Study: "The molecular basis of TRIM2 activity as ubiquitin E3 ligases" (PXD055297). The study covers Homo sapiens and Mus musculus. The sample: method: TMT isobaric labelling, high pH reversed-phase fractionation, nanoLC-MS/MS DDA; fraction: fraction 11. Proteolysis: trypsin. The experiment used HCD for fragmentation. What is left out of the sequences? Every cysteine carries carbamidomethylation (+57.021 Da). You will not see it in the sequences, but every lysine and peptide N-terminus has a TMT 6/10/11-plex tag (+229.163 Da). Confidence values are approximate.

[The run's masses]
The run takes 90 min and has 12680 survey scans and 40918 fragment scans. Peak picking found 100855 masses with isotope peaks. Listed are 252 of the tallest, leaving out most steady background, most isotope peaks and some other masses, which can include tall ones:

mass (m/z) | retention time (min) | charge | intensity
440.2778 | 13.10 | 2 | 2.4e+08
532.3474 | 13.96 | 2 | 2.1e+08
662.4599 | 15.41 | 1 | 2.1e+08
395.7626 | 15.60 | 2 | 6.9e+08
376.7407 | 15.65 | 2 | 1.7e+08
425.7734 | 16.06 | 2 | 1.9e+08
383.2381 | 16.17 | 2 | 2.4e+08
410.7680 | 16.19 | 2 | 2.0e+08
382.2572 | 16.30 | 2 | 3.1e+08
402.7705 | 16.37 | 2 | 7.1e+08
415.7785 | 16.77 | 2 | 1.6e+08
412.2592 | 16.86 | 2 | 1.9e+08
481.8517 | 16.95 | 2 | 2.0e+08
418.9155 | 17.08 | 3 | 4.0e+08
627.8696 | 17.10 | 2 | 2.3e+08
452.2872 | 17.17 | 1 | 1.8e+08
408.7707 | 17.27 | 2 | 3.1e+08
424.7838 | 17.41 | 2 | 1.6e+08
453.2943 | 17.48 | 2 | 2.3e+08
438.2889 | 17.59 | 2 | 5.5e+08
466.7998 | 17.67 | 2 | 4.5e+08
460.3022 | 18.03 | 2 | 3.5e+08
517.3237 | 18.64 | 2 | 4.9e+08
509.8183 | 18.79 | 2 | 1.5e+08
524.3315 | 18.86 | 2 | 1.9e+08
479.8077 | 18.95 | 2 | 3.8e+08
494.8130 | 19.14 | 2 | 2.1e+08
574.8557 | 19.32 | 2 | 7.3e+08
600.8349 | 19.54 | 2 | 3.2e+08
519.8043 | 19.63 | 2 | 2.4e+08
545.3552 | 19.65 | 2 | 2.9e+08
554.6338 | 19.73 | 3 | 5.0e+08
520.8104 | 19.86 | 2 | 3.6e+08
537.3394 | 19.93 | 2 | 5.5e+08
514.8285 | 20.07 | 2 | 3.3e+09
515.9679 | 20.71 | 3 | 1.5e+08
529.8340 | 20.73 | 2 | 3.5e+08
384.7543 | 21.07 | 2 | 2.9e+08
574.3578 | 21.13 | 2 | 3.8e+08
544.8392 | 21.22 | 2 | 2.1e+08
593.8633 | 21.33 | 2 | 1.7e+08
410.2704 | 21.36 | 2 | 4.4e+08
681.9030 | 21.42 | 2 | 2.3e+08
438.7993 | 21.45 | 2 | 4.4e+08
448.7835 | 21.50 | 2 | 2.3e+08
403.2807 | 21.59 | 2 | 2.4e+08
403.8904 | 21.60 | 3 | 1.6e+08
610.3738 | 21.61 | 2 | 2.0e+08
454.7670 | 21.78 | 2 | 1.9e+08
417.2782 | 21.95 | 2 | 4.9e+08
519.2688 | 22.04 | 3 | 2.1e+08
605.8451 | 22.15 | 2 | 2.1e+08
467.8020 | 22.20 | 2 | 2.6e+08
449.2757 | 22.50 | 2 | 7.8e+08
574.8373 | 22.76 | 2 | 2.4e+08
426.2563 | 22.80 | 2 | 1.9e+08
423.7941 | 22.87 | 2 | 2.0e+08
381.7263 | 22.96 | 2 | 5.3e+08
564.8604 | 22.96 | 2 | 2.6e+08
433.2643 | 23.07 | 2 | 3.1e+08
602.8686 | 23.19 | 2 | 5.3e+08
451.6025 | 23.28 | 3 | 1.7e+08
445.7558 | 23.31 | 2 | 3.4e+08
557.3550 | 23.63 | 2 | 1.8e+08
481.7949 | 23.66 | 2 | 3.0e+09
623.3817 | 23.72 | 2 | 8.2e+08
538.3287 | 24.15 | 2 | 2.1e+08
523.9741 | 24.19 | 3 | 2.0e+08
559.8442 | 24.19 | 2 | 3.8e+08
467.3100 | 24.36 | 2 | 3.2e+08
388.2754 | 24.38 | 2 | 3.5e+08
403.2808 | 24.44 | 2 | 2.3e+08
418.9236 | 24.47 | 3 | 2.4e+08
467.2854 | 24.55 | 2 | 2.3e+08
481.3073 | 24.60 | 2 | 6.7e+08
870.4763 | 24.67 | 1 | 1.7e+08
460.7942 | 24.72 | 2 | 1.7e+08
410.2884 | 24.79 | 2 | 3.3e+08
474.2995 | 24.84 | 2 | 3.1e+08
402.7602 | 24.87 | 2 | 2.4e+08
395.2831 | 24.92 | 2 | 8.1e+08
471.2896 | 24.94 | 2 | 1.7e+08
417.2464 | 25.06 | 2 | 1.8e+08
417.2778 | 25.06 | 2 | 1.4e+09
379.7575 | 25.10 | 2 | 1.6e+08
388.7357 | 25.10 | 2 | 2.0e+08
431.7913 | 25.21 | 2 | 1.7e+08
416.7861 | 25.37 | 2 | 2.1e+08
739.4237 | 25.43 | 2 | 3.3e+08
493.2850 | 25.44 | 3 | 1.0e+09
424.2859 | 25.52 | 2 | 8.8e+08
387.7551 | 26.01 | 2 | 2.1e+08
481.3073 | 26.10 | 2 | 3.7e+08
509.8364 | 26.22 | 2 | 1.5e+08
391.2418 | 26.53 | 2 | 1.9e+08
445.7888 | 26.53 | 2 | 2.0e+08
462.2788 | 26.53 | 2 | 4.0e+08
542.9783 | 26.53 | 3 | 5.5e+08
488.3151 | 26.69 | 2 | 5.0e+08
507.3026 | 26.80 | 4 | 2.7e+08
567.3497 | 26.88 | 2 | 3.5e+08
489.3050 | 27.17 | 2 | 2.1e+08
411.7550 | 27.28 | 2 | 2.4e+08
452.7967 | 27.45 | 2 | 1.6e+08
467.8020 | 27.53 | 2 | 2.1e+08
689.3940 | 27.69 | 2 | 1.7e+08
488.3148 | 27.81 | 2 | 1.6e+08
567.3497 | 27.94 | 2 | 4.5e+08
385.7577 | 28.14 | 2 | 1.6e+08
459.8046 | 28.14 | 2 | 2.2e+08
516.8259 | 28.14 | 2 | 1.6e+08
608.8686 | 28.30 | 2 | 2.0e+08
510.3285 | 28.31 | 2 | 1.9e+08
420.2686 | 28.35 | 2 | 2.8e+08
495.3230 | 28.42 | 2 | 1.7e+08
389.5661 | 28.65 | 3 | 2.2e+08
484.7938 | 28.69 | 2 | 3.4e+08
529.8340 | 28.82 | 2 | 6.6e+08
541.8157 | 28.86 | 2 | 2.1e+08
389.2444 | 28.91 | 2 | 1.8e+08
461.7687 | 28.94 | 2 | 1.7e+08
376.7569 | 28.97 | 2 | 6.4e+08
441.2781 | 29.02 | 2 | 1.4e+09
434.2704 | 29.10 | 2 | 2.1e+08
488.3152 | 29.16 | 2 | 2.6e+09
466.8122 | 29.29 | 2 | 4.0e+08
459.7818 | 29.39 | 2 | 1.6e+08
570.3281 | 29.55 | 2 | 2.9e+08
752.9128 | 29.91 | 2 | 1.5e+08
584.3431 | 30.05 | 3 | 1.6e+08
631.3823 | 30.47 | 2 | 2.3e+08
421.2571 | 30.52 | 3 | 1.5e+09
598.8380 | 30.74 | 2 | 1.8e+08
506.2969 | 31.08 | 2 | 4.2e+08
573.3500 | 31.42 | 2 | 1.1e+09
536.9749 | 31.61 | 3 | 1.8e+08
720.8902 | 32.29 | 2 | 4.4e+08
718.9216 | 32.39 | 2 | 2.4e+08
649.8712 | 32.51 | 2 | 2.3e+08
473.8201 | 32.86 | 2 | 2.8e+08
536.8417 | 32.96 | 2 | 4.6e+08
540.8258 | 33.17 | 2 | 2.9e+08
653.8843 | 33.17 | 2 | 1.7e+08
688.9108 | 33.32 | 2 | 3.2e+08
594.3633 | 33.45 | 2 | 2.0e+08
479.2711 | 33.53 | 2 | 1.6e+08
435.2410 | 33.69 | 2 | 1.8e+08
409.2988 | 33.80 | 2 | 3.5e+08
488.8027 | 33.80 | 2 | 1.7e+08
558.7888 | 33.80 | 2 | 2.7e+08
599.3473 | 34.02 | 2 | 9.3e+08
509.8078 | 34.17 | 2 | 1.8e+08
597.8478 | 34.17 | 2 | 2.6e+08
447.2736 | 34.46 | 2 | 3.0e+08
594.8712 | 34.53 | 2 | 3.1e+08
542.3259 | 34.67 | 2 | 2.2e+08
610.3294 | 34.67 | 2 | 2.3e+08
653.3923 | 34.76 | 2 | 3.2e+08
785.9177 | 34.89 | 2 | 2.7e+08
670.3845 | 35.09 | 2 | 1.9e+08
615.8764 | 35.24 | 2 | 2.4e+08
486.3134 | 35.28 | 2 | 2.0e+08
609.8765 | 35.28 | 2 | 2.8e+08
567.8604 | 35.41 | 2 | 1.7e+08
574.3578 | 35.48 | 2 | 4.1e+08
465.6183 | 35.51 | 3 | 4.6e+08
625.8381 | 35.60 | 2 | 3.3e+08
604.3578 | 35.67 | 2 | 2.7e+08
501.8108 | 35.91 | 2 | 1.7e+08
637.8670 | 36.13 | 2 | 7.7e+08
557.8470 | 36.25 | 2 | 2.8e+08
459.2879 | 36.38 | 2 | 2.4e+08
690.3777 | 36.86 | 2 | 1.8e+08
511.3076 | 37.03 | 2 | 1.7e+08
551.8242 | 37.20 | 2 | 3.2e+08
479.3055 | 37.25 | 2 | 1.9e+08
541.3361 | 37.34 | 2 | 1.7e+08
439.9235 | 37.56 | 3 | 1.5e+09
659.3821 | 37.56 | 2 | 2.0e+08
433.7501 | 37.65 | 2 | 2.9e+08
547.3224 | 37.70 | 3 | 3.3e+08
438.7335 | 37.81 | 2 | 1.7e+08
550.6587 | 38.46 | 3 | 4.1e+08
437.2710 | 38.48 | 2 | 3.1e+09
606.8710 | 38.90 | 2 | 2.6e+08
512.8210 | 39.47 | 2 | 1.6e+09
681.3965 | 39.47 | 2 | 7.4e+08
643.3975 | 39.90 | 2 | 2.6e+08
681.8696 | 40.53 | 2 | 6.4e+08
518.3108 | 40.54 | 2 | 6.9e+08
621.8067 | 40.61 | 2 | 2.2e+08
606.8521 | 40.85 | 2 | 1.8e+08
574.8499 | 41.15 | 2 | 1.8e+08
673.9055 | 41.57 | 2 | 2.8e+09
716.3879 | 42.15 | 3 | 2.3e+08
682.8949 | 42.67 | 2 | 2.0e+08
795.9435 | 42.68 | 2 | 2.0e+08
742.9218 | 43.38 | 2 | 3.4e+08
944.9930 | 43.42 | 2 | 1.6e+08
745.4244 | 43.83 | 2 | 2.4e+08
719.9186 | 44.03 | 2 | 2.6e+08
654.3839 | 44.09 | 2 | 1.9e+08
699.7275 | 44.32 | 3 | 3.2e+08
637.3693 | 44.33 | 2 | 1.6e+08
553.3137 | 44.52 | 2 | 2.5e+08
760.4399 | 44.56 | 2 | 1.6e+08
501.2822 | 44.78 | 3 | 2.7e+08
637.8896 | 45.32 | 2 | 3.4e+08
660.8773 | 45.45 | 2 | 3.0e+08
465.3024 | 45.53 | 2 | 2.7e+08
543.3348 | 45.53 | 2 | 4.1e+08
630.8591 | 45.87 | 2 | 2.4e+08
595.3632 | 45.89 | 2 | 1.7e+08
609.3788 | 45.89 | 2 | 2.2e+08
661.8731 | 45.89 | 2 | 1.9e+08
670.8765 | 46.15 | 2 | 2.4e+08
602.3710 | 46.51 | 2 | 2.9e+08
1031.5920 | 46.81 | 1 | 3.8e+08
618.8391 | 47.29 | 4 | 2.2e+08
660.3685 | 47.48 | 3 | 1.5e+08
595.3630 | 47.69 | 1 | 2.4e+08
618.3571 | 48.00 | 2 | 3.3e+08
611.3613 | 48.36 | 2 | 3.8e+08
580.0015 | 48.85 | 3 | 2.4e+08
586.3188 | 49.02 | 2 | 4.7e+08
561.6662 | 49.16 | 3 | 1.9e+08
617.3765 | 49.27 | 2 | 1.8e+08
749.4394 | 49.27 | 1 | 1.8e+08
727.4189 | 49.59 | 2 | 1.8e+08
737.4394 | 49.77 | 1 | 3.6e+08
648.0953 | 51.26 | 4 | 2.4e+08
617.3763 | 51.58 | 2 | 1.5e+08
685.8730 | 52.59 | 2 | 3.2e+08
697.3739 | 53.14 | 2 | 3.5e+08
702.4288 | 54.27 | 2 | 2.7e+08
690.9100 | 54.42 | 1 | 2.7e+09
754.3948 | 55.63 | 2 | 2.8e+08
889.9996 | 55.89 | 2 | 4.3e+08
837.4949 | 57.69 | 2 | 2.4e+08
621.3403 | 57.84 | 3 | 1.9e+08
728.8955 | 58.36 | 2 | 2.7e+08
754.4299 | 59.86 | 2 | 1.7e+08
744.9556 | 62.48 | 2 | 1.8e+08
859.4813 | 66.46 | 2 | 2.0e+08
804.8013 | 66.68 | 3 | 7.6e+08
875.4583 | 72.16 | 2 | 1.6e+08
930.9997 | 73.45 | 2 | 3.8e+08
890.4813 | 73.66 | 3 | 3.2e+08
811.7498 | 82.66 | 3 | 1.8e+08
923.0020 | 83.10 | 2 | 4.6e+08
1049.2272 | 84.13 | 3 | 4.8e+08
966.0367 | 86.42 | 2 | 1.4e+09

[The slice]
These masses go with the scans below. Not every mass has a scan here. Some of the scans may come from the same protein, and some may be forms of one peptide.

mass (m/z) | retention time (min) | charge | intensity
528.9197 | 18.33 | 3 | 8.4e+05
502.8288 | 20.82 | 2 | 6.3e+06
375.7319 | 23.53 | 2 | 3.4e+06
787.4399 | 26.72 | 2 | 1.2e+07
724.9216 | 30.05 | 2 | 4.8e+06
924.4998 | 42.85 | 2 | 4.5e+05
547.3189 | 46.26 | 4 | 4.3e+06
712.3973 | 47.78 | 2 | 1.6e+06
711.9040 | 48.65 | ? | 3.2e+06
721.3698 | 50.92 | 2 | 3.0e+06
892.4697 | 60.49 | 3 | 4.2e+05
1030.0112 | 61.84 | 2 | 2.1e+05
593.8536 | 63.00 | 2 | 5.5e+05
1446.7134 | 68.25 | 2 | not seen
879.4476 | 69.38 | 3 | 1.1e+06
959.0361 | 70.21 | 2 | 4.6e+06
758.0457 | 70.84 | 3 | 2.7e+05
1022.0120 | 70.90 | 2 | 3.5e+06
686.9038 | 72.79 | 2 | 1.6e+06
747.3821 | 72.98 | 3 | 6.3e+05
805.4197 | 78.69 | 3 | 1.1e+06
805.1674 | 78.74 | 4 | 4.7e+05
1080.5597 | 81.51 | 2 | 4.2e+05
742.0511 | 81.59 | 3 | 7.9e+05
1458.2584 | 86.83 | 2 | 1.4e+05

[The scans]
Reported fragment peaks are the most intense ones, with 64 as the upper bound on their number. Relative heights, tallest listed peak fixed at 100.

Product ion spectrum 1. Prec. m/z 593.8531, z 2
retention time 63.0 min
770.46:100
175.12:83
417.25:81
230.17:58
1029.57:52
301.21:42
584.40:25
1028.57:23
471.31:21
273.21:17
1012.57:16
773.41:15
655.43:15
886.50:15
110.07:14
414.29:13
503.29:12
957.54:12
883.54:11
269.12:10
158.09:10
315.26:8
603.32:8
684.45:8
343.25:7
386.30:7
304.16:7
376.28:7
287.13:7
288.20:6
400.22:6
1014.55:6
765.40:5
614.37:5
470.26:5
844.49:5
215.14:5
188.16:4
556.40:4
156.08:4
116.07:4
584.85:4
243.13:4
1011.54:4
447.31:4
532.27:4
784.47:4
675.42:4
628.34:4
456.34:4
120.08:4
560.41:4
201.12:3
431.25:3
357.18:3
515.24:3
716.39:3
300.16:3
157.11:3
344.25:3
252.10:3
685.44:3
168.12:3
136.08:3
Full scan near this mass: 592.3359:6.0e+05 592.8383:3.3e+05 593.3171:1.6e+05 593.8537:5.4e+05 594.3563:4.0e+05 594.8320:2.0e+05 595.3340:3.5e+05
Putative IDs:
1) ALGLADLER 99%
From: HECT-type E3 ubiquitin transferase (Herc1, E9PZP8)
Peak annotations: 770.46: b6, 175.12: y1, 417.25: y3, 230.17: tag ion, 301.21: b1, 584.40: b4, 471.31: b3, 273.21: a1, 773.41: y7, 655.43: b5, 886.50: y8, 414.29: b2, 883.54: b7, 158.09: y1-NH3, 603.32: y5, 386.30: a2, 304.16: y2, 287.13: y2-NH3, 400.22: y3-NH3, 215.14: int LE-CO, 556.40: a4, 584.85: precursor-H2O^2, 243.13: int LE, 532.27: y4, 357.18: int GLAD, 515.24: y4-NH3, 716.39: y6, 300.16: int LAD, 157.11: y1-H2O

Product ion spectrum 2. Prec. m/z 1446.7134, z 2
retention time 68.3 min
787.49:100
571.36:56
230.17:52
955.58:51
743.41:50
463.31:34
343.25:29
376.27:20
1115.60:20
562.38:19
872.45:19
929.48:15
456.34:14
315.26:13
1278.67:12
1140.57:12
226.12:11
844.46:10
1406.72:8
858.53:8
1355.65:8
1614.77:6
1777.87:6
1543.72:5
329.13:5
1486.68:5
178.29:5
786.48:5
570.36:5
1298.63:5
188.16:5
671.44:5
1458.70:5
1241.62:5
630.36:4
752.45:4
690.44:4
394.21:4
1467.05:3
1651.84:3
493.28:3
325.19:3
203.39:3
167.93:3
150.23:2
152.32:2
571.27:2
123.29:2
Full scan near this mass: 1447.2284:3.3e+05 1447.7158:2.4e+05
Putative IDs:
1) LLDGDEGPNTGGMGAYCPAPQVSK 99%
From: Trifunctional purine biosynthetic protein adenosine-3 (Gart, Q64737)
Peak annotations: 787.49: y5, 571.36: b3, 230.17: tag ion, 955.58: y7, 743.41: b5, 463.31: y2, 343.25: b1, 376.27: y1, 1115.60: y8, 562.38: y3, 872.45: b6, 929.48: b7, 456.34: b2, 315.26: a1, 1278.67: y9, 1140.57: b9, 226.12: int PQ, 844.46: a6, 1406.72: y11, 858.53: y6, 1355.65: b12, 1614.77: b15, 1543.72: b14, 329.13: int CPA, 1298.63: b11, 1241.62: b10, 690.44: y4, 394.21: int PAPQ, 493.28: int PAPQV, 325.19: int PQV

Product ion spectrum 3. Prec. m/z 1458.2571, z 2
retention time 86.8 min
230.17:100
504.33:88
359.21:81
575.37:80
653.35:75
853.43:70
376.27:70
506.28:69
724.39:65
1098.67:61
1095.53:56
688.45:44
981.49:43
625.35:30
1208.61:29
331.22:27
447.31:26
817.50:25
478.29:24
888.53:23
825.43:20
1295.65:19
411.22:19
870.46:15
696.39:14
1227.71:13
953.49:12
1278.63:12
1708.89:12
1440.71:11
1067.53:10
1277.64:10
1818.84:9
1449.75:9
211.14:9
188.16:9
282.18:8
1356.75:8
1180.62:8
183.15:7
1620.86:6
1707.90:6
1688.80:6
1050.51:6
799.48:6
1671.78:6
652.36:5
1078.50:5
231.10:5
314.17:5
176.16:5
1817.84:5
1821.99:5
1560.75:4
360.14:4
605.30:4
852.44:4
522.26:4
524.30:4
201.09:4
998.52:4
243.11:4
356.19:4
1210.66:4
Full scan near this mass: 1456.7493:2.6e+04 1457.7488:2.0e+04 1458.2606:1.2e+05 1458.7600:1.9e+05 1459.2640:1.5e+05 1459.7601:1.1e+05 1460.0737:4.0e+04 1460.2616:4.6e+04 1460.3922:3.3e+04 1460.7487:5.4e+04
Putative IDs:
1) EFFAEQNLSYTEEPLAEIAGAK 99%
From: Thiopurine S-methyltransferase (Tpmt, O55060)
Peak annotations: 230.17: tag ion, 504.33: y3, 359.21: b1, 575.37: y4, 653.35: b3, 853.43: b5, 376.27: y1, 506.28: b2, 724.39: b4, 1098.67: y9, 1095.53: b7, 688.45: y5, 981.49: b6, 625.35: a3, 1208.61: b8, 331.22: a1, 447.31: y2, 817.50: y6, 478.29: a2, 888.53: y7, 825.43: a5, 1295.65: b9, 411.22: int EPLA, 696.39: a4, 1227.71: y10, 953.49: a6, 1278.63: b9-H2O iso1, 1708.89: y14 iso1, 1067.53: a7, 1277.64: b9-H2O, 1818.84: b13 iso1, 1449.75: precursor-NH3^2, 211.14: int PL, 282.18: int PLA, 1356.75: y11, 1180.62: a8, 183.15: int PL-CO, 1620.86: y13, 1707.90: y14, 1688.80: b12, 799.48: y6-H2O, 1671.78: b12-NH3, 1078.50: b7-NH3, 231.10: int TE, 314.17: int LAE, 1817.84: b13, 360.14: int TEE, 201.09: int AE, 243.11: int QN, 356.19: int QNL

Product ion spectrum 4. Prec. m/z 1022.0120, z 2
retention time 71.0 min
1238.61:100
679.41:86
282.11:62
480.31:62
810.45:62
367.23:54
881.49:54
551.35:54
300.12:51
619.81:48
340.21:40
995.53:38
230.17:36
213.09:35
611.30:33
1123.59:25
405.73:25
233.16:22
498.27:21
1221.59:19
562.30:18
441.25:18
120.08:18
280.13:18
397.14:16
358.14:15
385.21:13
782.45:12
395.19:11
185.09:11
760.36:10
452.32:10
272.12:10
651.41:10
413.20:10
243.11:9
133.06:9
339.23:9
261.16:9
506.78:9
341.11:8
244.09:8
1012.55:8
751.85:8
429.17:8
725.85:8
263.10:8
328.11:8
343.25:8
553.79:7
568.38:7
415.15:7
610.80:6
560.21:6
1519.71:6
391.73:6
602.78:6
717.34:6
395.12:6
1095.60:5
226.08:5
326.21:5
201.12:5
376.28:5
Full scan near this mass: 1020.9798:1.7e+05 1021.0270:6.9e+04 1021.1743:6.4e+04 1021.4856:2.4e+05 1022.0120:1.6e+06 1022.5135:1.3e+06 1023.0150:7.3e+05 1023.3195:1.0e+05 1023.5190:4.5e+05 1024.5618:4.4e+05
Putative IDs:
1) HIAQMANQDPDSILFN 99%
From: H(+)/Cl(-) exchange transporter 5 (Clcn5, Q9WVD4)
Peak annotations: 1238.61: b9, 679.41: b4, 282.11: int PDS-H2O, 480.31: b2, 810.45: b5, 367.23: b1, 881.49: b6, 551.35: b3, 300.12: int PDS, 619.81: b9^2, 995.53: b7, 230.17: tag ion, 213.09: int DP, 611.30: b9-NH3^2, 1123.59: b8, 233.16: int LF-CO, 1221.59: b9-NH3, 562.30: b8^2, 120.08: imm(F), 280.13: y2, 358.14: int NQD, 782.45: a5, 185.09: int DP-CO, 760.36: b12-H2O^2, 452.32: a2, 651.41: a4, 413.20: int PDSI, 243.11: int NQ, 133.06: y1, 339.23: a1, 261.16: int LF, 244.09: int QD, 429.17: int ANQD, 725.85: b11^2, 263.10: y2-NH3, 328.11: int DPD, 553.79: b8-NH3^2, 415.15: int DPDS, 610.80: b9-H2O^2, 1519.71: b12-H2O, 717.34: b11-NH3^2, 1095.60: a8, 201.12: int SI

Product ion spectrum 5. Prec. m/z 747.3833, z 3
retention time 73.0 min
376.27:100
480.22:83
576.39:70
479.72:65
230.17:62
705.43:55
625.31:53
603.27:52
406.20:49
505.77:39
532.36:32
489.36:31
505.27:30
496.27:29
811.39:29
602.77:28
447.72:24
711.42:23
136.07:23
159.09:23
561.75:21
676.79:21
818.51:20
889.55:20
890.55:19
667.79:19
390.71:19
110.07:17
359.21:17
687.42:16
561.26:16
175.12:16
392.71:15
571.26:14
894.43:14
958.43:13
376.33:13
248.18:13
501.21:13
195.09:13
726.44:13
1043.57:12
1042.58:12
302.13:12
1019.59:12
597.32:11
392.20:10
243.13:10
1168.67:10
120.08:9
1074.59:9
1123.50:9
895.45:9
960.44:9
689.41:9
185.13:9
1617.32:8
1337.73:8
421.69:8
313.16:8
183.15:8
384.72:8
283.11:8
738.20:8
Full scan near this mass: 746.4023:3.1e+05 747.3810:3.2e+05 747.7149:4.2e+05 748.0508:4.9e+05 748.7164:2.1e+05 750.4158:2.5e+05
Putative IDs:
1) EHEWM[Oxidation]YTEALESLK 99%
From: SWI/SNF-related matrix-associated actin-dependent regulator of chromatin subfamily A containing DEAD/H box 1 (Smarcad1, Q04692)
Peak annotations: 376.27: y1, 576.39: y3, 479.72: b5^2, 230.17: tag ion, 705.43: y4, 625.31: b3, 406.20: b4^2, 489.36: y2, 496.27: b2, 811.39: b4, 602.77: b7-H2O^2, 136.07: imm(Y), 159.09: imm(W), 818.51: y5, 889.55: y6, 110.07: imm(H), 359.21: b1, 687.42: y4-H2O, 894.43: b5-CH4SO, 958.43: b5, 302.13: int TEA, 597.32: a3, 243.13: int LE, 185.13: int AL, 313.16: b3^2

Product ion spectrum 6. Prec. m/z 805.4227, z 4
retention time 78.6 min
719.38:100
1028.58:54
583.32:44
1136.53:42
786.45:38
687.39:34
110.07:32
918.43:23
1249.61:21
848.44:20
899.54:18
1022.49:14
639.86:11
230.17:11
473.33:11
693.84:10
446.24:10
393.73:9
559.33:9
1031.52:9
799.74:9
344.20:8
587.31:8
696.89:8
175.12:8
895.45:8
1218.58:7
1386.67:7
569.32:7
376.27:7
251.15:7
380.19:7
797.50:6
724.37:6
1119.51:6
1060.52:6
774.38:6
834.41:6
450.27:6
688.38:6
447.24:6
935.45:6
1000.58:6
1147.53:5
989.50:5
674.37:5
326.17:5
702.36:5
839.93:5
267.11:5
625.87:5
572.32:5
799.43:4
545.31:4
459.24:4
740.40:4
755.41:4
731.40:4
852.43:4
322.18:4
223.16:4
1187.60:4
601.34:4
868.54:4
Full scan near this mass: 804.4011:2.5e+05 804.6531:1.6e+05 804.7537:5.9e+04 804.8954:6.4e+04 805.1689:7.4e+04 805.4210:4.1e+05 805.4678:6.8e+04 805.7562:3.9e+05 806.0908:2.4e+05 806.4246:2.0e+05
Putative IDs:
1) NDISDSGIVGLQPIDFVASAHQHPVSER selected as M+1 90%
From: Glycosyltransferase 8 domain-containing protein 1 (Glt8d1, Q6NSU3)
Peak annotations: 110.07: imm(H), 918.43: b7, 230.17: tag ion, 1031.52: b8, 587.31: y5, 175.12: y1, 895.45: y16^2, 1218.58: y11, 724.37: y6, 1060.52: y9, 774.38: b5, 989.50: y8, 572.32: b3, 459.24: b2, 852.43: y7, 1187.60: b10

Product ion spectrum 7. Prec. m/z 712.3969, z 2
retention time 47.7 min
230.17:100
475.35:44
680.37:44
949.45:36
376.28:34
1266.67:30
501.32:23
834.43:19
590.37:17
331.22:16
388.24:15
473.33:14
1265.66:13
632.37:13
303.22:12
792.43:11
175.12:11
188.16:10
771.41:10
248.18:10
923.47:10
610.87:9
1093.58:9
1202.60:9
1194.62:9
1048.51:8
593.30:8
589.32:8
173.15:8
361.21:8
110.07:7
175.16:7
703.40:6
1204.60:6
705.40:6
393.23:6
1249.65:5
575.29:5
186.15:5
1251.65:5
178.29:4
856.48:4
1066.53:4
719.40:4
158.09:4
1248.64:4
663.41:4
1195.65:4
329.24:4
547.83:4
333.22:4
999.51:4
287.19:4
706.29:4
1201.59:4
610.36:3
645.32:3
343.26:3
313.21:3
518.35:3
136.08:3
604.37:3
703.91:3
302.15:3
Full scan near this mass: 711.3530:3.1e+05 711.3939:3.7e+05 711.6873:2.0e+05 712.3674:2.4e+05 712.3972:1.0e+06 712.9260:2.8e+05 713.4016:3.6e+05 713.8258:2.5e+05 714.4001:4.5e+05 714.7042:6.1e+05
Putative IDs:
1) TGLMSDDVK 99%
From: HECT-type E3 ubiquitin transferase (Herc1, E9PZP8)
Peak annotations: 230.17: tag ion, 475.35: y2, 949.45: b7, 376.28: y1, 501.32: b3, 834.43: b6, 590.37: y3, 331.22: b1, 388.24: b2, 473.33: a3, 632.37: b4, 303.22: a1, 792.43: y5, 923.47: y6, 1093.58: y8, 1048.51: b8, 703.40: precursor-H2O^2, 705.40: y4, 719.40: b5, 604.37: a4

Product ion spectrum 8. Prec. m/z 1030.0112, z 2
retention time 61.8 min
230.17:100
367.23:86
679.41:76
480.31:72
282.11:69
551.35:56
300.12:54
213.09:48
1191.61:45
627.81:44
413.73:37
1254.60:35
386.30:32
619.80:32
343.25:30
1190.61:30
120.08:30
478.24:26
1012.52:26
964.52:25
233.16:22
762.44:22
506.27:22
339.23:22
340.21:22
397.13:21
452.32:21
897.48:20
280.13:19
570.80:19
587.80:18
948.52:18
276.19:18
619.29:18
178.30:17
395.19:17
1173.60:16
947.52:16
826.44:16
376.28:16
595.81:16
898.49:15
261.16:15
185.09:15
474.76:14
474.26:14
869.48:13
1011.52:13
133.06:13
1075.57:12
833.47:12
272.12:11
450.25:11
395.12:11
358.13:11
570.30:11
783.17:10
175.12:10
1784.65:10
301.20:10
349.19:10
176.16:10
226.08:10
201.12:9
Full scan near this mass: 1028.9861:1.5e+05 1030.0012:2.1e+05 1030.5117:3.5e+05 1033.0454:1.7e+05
Against scan 4, the neutral mass is about 16.00 Da heavier. Recurring here: scan 4's b1, b2, b3, b4, y1 and y2. Shifted by that mass, divided by the ion's charge: that scan's b5 to 826.44, b6 to 897.48, b7 to 1011.52, b8^2 to 570.30, b9 to 1254.60.
Putative IDs:
1) HIAQM[Oxidation]ANQDPDSILFN 99%
From: H(+)/Cl(-) exchange transporter 5 (Clcn5, Q9WVD4)
Peak annotations: 230.17: tag ion, 367.23: b1, 679.41: b4, 480.31: b2, 282.11: int PDS-H2O, 551.35: b3, 300.12: int PDS, 627.81: b9^2, 1254.60: b9, 1190.61: b9-CH4SO, 120.08: imm(F), 762.44: b5-CH4SO, 339.23: a1, 452.32: a2, 897.48: b6, 280.13: y2, 948.52: b7-CH4SO iso1, 619.29: b9-NH3^2, 947.52: b7-CH4SO, 826.44: b5, 869.48: a6, 1011.52: b7, 133.06: y1, 358.13: int NQD, 570.30: b8^2

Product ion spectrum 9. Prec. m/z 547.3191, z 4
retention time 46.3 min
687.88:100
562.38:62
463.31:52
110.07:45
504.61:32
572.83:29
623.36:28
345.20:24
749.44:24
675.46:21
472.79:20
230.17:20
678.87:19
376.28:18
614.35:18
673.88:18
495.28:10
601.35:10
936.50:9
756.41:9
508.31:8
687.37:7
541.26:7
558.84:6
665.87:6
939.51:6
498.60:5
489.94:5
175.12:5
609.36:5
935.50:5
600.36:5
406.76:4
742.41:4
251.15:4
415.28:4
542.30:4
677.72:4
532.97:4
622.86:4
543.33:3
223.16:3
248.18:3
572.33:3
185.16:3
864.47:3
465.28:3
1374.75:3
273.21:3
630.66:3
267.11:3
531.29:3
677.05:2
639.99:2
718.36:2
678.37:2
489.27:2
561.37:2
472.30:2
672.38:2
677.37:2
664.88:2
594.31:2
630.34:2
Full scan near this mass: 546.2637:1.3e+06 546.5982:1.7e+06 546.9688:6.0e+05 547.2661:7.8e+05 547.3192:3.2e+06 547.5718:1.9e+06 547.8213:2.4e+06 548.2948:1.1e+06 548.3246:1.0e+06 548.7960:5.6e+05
Putative IDs:
1) KLEDAETEHLVSK 99%
From: Myelin transcription factor 1 (Myt1, Q8CFC2)
Peak annotations: 687.88: b8^2, 562.38: y3, 463.31: y2, 110.07: imm(H), 504.61: b9^3, 572.83: b6^2, 623.36: b7^2, 675.46: y4, 472.79: b4^2, 230.17: tag ion, 678.87: b8-H2O^2, 376.28: y1, 614.35: b7-H2O^2, 756.41: b9^2, 508.31: b5^2, 406.76: y5^2, 251.15: int HL, 415.28: b3^2, 542.30: b10^3, 223.16: y2-H2O^2, 1374.75: b8, 267.11: int EH

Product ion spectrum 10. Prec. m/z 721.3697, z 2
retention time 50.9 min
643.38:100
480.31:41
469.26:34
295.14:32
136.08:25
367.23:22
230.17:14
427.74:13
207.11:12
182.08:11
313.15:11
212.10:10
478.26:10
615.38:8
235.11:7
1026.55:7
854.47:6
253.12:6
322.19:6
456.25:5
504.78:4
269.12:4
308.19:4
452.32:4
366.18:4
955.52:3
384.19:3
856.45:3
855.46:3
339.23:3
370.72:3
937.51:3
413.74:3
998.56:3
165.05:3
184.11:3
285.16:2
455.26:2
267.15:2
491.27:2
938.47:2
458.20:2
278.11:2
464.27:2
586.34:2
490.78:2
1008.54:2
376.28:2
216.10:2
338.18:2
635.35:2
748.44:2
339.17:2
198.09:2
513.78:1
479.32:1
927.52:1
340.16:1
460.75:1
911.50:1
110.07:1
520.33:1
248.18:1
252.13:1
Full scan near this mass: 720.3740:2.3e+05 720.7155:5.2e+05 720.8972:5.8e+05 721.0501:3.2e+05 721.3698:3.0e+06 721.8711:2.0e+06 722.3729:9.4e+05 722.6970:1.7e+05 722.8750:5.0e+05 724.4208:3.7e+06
Putative IDs:
1) HLYPNTAYAY 99%
From: DNA repair nuclease/redox regulator APEX1 (Apex1, P28352)
Peak annotations: 643.38: b3, 480.31: b2, 469.26: b6-H2O^2, 295.14: int PNT-H2O, 136.08: imm(Y), 367.23: b1, 230.17: tag ion, 427.74: b5^2, 182.08: y1, 313.15: int PNT, 212.10: int PN, 478.26: b6^2, 615.38: a3, 235.11: y2-H2O, 1026.55: b7, 854.47: b5, 253.12: y2, 504.78: b7-H2O^2, 452.32: a2, 955.52: b6, 384.19: int PNTA, 339.23: a1, 937.51: b6-H2O, 998.56: a7, 184.11: int PN-CO, 1008.54: b7-H2O, 216.10: int NT, 198.09: int NT-H2O, 513.78: b7^2, 927.52: a6, 110.07: imm(H)

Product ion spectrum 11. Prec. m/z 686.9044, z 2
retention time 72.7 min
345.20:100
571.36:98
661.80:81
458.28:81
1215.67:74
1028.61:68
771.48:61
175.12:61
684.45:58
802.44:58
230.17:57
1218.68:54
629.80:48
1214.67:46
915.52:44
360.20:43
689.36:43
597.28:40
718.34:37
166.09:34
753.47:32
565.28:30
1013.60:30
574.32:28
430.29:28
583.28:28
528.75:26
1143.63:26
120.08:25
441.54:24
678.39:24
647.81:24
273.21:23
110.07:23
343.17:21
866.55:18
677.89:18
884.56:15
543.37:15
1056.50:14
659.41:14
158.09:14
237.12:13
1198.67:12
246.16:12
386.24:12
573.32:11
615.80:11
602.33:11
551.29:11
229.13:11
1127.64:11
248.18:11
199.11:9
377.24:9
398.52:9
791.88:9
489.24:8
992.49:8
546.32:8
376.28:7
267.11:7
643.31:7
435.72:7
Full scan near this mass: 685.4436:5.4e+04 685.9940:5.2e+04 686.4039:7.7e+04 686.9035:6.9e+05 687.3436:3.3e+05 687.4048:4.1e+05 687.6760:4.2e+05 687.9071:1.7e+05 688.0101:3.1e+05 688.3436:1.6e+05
Putative IDs:
1) DLIISIENAR 99%
From: H(+)/Cl(-) exchange transporter 5 (Clcn5, Q9WVD4)
Peak annotations: 345.20: b1, 571.36: b3, 458.28: b2, 1028.61: y9, 771.48: b5, 175.12: y1, 684.45: b4, 802.44: y7, 230.17: tag ion, 915.52: y8, 360.20: y3, 689.36: y6, 753.47: b5-H2O, 1013.60: b7, 430.29: a2, 678.39: precursor-NH3^2, 343.17: y3-NH3, 866.55: b6-H2O, 677.89: precursor-H2O^2, 884.56: b6, 543.37: a3, 158.09: y1-NH3, 246.16: y2, 602.33: y5, 229.13: y2-NH3, 1127.64: b8, 489.24: y4

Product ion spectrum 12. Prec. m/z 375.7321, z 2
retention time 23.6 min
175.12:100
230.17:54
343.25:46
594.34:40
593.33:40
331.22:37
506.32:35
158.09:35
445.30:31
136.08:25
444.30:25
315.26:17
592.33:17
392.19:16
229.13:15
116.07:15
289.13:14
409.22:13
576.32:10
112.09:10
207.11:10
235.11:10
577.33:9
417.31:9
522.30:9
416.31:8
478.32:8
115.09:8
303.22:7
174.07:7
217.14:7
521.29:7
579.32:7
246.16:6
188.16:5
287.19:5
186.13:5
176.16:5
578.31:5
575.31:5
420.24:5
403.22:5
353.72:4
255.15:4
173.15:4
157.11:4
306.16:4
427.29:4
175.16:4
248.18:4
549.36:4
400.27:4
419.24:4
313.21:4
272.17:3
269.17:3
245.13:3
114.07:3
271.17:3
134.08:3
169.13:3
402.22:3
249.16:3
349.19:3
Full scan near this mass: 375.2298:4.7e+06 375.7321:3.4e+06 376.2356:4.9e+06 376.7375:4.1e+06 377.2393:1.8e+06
Putative IDs: no confident match

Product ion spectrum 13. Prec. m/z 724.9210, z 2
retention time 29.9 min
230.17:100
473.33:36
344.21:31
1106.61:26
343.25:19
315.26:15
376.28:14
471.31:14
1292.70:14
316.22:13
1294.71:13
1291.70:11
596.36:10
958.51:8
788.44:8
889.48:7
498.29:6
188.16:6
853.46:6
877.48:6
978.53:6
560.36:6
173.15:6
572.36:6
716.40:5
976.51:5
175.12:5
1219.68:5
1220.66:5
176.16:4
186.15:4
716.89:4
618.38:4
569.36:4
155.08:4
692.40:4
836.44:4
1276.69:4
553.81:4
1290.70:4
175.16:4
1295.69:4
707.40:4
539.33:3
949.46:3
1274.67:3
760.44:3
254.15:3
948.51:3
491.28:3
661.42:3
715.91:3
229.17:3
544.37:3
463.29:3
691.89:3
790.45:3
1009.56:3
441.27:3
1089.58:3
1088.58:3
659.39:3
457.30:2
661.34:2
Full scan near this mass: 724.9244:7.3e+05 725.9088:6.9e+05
Putative IDs:
1) IQTSETSPK 99%
From: Myelin transcription factor 1 (Myt1, Q8CFC2)
Peak annotations: 230.17: tag ion, 473.33: y2, 343.25: b1, 315.26: a1, 376.28: y1, 471.31: b2, 958.51: b7-H2O, 788.44: b5, 889.48: b6, 877.48: y6, 978.53: y7, 560.36: y3, 572.36: b3, 716.40: precursor-NH3^2, 976.51: b7, 760.44: a5, 715.91: precursor-H2O^2, 544.37: a3, 790.45: y5, 1089.58: y8-NH3, 1088.58: y8-H2O, 659.39: b4

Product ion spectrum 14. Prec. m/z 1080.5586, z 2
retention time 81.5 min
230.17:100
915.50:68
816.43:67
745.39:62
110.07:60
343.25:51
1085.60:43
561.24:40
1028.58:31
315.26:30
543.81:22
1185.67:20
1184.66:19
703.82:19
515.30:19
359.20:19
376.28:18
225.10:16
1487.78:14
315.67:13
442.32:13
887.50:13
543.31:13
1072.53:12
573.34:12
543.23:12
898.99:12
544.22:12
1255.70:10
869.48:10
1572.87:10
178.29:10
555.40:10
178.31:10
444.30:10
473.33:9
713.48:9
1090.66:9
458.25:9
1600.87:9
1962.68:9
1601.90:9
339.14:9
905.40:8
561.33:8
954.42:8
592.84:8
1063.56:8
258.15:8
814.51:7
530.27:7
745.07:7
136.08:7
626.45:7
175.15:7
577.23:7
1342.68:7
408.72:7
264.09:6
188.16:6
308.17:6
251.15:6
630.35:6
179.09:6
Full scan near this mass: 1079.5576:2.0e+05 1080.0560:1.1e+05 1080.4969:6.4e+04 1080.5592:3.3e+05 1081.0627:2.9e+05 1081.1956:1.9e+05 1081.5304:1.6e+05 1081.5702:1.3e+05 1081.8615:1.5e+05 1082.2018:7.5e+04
Putative IDs:
1) ITEGDAVIGVASSGLHSNGF 99%
From: Trifunctional purine biosynthetic protein adenosine-3 (Gart, Q64737)
Peak annotations: 230.17: tag ion, 915.50: b7, 816.43: b6, 745.39: b5, 110.07: imm(H), 343.25: b1, 1085.60: b9, 561.24: y5, 1028.58: b8, 315.26: a1, 1185.67: b10 iso1, 1184.66: b10, 225.10: int HS, 887.50: a7, 573.34: b3, 543.23: y5-H2O, 544.22: y5-NH3, 1255.70: b11, 444.30: b2, 339.14: int HSN, 905.40: y9, 308.17: int GLH, 251.15: int LH, 630.35: b4

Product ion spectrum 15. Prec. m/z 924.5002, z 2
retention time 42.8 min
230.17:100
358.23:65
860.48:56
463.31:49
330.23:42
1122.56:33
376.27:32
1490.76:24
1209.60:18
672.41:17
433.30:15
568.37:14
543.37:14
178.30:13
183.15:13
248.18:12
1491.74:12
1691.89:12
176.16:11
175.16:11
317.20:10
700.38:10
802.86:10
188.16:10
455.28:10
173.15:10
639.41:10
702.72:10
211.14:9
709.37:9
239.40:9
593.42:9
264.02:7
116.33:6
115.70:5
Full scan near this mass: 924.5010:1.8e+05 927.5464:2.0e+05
Putative IDs:
1) QPLASPSTQMDSK 98%
From: AT-rich interactive domain-containing protein 5B (Arid5b, Q8BM75)
Peak annotations: 230.17: tag ion, 358.23: b1, 463.31: y2, 330.23: a1, 1122.56: y8, 376.27: y1, 1490.76: y12, 1209.60: y9, 568.37: b3, 183.15: int PL-CO, 455.28: b2, 639.41: b4, 211.14: int PL, 709.37: y4

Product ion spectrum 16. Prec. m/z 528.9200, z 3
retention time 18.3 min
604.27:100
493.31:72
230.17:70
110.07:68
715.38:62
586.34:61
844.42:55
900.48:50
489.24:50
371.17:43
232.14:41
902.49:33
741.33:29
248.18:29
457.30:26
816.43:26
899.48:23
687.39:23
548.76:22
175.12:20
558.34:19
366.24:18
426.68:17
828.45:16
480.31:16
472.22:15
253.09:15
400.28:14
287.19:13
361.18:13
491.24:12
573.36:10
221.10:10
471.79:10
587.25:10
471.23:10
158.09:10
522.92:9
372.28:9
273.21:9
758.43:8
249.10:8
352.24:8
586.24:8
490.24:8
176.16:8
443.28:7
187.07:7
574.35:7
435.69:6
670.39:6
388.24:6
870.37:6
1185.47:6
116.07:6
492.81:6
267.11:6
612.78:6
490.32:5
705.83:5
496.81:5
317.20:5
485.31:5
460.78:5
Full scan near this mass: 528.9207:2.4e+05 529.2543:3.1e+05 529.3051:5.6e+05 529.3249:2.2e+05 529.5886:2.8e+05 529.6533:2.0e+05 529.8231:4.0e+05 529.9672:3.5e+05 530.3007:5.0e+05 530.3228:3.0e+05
Putative IDs:
1) GIGEEEHDQEGR 99%
From: DNA repair nuclease/redox regulator APEX1 (Apex1, P28352)
Peak annotations: 604.27: y5, 230.17: tag ion, 110.07: imm(H), 715.38: b5, 586.34: b4, 844.42: b6, 489.24: y4, 371.17: y6^2, 232.14: y2, 741.33: y6, 457.30: b3, 816.43: a6, 687.39: a5, 548.76: b8^2, 175.12: y1, 558.34: a4, 426.68: y7-H2O^2, 472.22: y4-NH3, 253.09: int HD, 400.28: b2, 287.19: b1, 361.18: y3, 491.24: b7^2, 587.25: y5-NH3, 471.23: y4-H2O, 158.09: y1-NH3, 522.92: precursor-H2O^3, 372.28: a2, 249.10: int EH-H2O, 187.07: int GE, 435.69: y7^2, 870.37: y7, 1185.47: y10, 267.11: int EH, 612.78: b9^2, 705.83: b11^2

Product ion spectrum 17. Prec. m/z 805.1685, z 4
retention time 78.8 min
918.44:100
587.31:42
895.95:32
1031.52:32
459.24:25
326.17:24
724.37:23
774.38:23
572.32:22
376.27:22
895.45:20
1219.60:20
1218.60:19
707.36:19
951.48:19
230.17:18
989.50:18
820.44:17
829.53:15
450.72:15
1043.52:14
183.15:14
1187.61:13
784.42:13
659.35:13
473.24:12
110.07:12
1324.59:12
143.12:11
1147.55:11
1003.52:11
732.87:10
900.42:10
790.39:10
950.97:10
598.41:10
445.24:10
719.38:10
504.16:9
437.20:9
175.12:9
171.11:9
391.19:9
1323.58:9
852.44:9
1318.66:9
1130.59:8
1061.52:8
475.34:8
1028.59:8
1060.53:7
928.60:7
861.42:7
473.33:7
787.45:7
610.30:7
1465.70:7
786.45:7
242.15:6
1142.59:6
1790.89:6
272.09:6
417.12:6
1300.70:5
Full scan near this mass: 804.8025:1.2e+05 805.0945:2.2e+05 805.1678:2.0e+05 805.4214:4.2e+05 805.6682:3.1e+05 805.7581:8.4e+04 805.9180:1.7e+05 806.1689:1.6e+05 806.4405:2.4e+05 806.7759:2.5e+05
Putative IDs:
1) NDISDSGIVGLQPIDFVASAHQHPVSER 99%
From: Glycosyltransferase 8 domain-containing protein 1 (Glt8d1, Q6NSU3)
Peak annotations: 918.44: b7, 587.31: y5, 895.95: y16^2 iso1, 1031.52: b8, 459.24: b2, 326.17: int PID, 724.37: y6, 774.38: b5, 572.32: b3, 895.45: y16^2, 1219.60: y11 iso1, 1218.60: y11, 951.48: y17-NH3^2 iso1, 230.17: tag ion, 989.50: y8, 1187.61: b10, 659.35: b4, 473.24: y4-NH3, 110.07: imm(H), 143.12: int GI-CO, 1147.55: y10, 1003.52: a8, 732.87: y13^2, 900.42: b7-H2O, 790.39: y14^2, 950.97: y17-NH3^2, 175.12: y1, 171.11: int GI, 391.19: y3, 852.44: y7, 1130.59: b9, 1060.53: y9, 861.42: b6, 242.15: int LQ, 1300.70: b11

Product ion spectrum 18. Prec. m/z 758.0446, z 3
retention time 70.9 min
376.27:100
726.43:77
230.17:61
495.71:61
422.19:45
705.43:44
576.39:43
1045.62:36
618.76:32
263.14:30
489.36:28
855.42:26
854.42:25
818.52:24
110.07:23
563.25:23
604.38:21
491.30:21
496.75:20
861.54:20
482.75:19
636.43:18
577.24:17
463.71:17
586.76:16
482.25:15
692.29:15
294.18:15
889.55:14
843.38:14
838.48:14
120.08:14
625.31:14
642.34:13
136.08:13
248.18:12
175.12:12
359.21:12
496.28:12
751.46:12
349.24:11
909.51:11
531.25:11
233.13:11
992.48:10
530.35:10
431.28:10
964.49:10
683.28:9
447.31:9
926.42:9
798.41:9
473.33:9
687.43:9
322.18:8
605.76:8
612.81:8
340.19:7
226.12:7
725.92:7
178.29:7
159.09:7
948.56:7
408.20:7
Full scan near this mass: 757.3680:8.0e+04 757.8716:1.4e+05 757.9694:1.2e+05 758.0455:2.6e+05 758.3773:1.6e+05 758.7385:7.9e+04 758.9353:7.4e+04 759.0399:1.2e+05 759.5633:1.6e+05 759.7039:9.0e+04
Compared with scan 5, the neutral mass is about 31.98 Da heavier. Recurring here: that scan's b1, b3, y1, y2, y3, y4, y5 and y6. Shifted by that mass, divided by the ion's charge: that scan's b4 to 843.38, b4^2 to 422.19, b5^2 to 495.71.
Putative IDs:
1) EHEW[Dioxidation]M[Oxidation]YTEALESLK 90%
From: SWI/SNF-related matrix-associated actin-dependent regulator of chromatin subfamily A containing DEAD/H box 1 (Smarcad1, Q04692)
Peak annotations: 376.27: y1, 230.17: tag ion, 495.71: b5^2, 422.19: b4^2, 705.43: y4, 576.39: y3, 618.76: b7-H2O^2, 489.36: y2, 818.52: y5, 110.07: imm(H), 577.24: b6^2, 692.29: b8^2, 889.55: y6, 843.38: b4, 625.31: b3, 136.08: imm(Y), 359.21: b1, 683.28: b8-H2O^2, 926.42: b5-CH4SO, 687.43: y4-H2O, 159.09: imm(W)

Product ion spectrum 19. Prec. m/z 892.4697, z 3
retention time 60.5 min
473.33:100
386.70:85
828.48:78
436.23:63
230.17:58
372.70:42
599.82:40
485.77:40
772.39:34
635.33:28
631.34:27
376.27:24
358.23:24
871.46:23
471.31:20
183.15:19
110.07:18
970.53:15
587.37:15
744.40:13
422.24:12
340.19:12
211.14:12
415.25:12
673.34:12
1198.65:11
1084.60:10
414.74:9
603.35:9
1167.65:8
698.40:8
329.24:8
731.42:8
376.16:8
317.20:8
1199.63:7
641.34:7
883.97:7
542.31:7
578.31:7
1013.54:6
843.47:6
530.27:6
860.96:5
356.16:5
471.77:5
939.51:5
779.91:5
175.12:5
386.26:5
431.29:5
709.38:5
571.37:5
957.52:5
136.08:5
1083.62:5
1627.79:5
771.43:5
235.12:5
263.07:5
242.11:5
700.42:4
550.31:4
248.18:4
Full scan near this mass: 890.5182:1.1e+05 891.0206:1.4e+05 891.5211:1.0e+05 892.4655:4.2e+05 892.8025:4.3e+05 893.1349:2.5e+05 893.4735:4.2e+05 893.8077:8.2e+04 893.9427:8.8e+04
Putative IDs: unassigned

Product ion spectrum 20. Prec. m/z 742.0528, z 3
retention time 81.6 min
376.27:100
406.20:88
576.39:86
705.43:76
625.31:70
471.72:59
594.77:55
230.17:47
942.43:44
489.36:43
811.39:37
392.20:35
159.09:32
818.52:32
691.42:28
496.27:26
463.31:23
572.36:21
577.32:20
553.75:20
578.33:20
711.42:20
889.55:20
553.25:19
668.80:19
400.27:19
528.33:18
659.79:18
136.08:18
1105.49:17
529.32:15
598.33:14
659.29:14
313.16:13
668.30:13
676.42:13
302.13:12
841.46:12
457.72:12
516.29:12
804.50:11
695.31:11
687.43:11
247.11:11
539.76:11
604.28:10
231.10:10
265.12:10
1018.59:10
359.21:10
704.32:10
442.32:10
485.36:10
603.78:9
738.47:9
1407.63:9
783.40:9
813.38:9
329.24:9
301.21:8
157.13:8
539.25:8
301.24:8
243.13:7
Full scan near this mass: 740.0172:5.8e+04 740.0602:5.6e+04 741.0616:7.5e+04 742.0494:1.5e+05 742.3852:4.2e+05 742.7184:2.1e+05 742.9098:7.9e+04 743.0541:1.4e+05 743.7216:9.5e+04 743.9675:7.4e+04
Compared with scan 5, this peptide measures about 15.99 Da lighter. Recurring here: scan 5's b4, b4^2, y1, y2, y3, y4, y5 and y6. Moved by the same mass, divided by the ion's charge: that scan's b5 to 942.43, b5^2 to 471.72.
Putative IDs:
1) EHEWMYTEALESLK 99%
From: SWI/SNF-related matrix-associated actin-dependent regulator of chromatin subfamily A containing DEAD/H box 1 (Smarcad1, Q04692)
Peak annotations: 376.27: y1, 406.20: b4^2, 576.39: y3, 705.43: y4, 625.31: b3, 471.72: b5^2, 594.77: b7-H2O^2, 230.17: tag ion, 942.43: b5, 489.36: y2, 811.39: b4, 159.09: imm(W), 818.52: y5, 496.27: b2, 553.75: b6^2 iso1, 889.55: y6, 553.25: b6^2, 668.80: b8^2 iso1, 659.79: b8-H2O^2 iso1, 136.08: imm(Y), 1105.49: b6, 659.29: b8-H2O^2, 313.16: b3^2, 668.30: b8^2, 302.13: int TEA, 687.43: y4-H2O, 247.11: int YT-H2O, 604.28: b7^2 iso1, 231.10: int TE, 265.12: int YT, 1018.59: y7, 359.21: b1, 603.78: b7^2, 783.40: a4, 243.13: int LE

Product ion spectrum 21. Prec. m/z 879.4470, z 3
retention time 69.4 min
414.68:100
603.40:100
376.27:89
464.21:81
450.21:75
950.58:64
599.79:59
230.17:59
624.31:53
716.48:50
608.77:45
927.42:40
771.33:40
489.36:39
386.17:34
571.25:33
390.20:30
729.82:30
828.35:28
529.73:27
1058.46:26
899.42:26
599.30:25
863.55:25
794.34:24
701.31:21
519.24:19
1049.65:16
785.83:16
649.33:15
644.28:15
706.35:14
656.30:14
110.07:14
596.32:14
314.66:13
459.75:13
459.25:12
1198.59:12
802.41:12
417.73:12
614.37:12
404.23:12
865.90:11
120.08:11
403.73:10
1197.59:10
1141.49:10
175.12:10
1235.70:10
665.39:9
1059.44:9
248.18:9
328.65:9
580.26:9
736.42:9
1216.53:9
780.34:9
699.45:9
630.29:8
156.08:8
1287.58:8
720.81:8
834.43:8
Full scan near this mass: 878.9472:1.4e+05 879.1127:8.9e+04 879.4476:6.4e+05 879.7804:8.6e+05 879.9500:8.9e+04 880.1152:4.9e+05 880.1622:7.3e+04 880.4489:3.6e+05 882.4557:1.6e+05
Putative IDs:
1) CEHDGVMTGANGEVSFINIK 99%
From: Eukaryotic translation initiation factor 3 subunit D (Eif3d, O70194)
Peak annotations: 414.68: b5^2, 603.40: y3, 376.27: y1, 464.21: b6^2, 950.58: y6, 230.17: tag ion, 716.48: y4, 608.77: b9^2, 927.42: b6, 771.33: b4, 489.36: y2, 386.17: b4^2, 571.25: b8-H2O^2, 390.20: b1, 729.82: b12^2, 828.35: b5, 529.73: b7^2, 1058.46: b7, 899.42: a6, 863.55: y5, 794.34: b13^2, 701.31: b11^2, 519.24: b2, 1049.65: y7, 785.83: b13-NH3^2, 644.28: b10^2, 656.30: b3, 110.07: imm(H), 120.08: imm(F), 1141.49: b8-H2O, 328.65: b3^2, 580.26: b8^2, 1216.53: b9, 720.81: b12-H2O^2

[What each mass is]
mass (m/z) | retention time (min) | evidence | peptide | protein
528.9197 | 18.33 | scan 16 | GIGEEEHDQEGR | Apex1
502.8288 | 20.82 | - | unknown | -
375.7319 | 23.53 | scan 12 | unknown | -
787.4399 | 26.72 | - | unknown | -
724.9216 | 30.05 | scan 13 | IQTSETSPK | Myt1
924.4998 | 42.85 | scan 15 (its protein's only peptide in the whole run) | QPLASPSTQMDSK | Arid5b (rests on one peptide)
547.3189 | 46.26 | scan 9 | KLEDAETEHLVSK | Myt1
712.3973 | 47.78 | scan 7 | TGLMSDDVK | Herc1
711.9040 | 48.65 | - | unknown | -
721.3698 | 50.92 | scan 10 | HLYPNTAYAY | Apex1
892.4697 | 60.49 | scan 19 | unknown | -
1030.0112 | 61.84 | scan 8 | HIAQM[Oxidation]ANQDPDSILFN | Clcn5
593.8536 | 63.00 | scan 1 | ALGLADLER | Herc1
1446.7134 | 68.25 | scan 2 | LLDGDEGPNTGGMGAYCPAPQVSK | Gart
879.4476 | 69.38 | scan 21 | CEHDGVMTGANGEVSFINIK | Eif3d
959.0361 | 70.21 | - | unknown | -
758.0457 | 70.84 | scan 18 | EHEW[Dioxidation]M[Oxidation]YTEALESLK | Smarcad1
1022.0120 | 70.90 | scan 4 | HIAQMANQDPDSILFN | Clcn5
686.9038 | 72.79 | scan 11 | DLIISIENAR | Clcn5
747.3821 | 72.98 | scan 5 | EHEWM[Oxidation]YTEALESLK | Smarcad1
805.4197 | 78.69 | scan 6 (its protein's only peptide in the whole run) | NDISDSGIVGLQPIDFVASAHQHPVSER selected as M+1 | Glt8d1 (rests on one peptide)
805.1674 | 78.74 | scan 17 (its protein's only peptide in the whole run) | NDISDSGIVGLQPIDFVASAHQHPVSER | Glt8d1 (rests on one peptide)
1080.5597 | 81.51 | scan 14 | ITEGDAVIGVASSGLHSNGF | Gart
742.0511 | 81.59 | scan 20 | EHEWMYTEALESLK | Smarcad1
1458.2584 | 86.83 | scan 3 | EFFAEQNLSYTEEPLAEIAGAK | Tpmt

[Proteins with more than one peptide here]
- Scans 1 and 7: 2 peptides of HECT-type E3 ubiquitin transferase (Herc1, E9PZP8). These scans cover residues 2440-2448 and 2581-2589 of its 4859 residues.
- Scans 2 and 14: 2 peptides of Trifunctional purine biosynthetic protein adenosine-3 (Gart, Q64737). These scans cover residues 221-244 and 605-624 of its 1010 residues.
- Scans 4, 8 and 11: 2 peptides of H(+)/Cl(-) exchange transporter 5 (Clcn5, Q9WVD4). These scans cover residues 709-718 and 801-816 of its 816 residues.
- Scans 9 and 13: 2 peptides of Myelin transcription factor 1 (Myt1, Q8CFC2). These scans cover residues 61-73 and 606-614 of its 1127 residues.
- Scans 10 and 16: 2 peptides of DNA repair nuclease/redox regulator APEX1 (Apex1, P28352). These scans cover residues 144-155 and 254-263 of its 317 residues.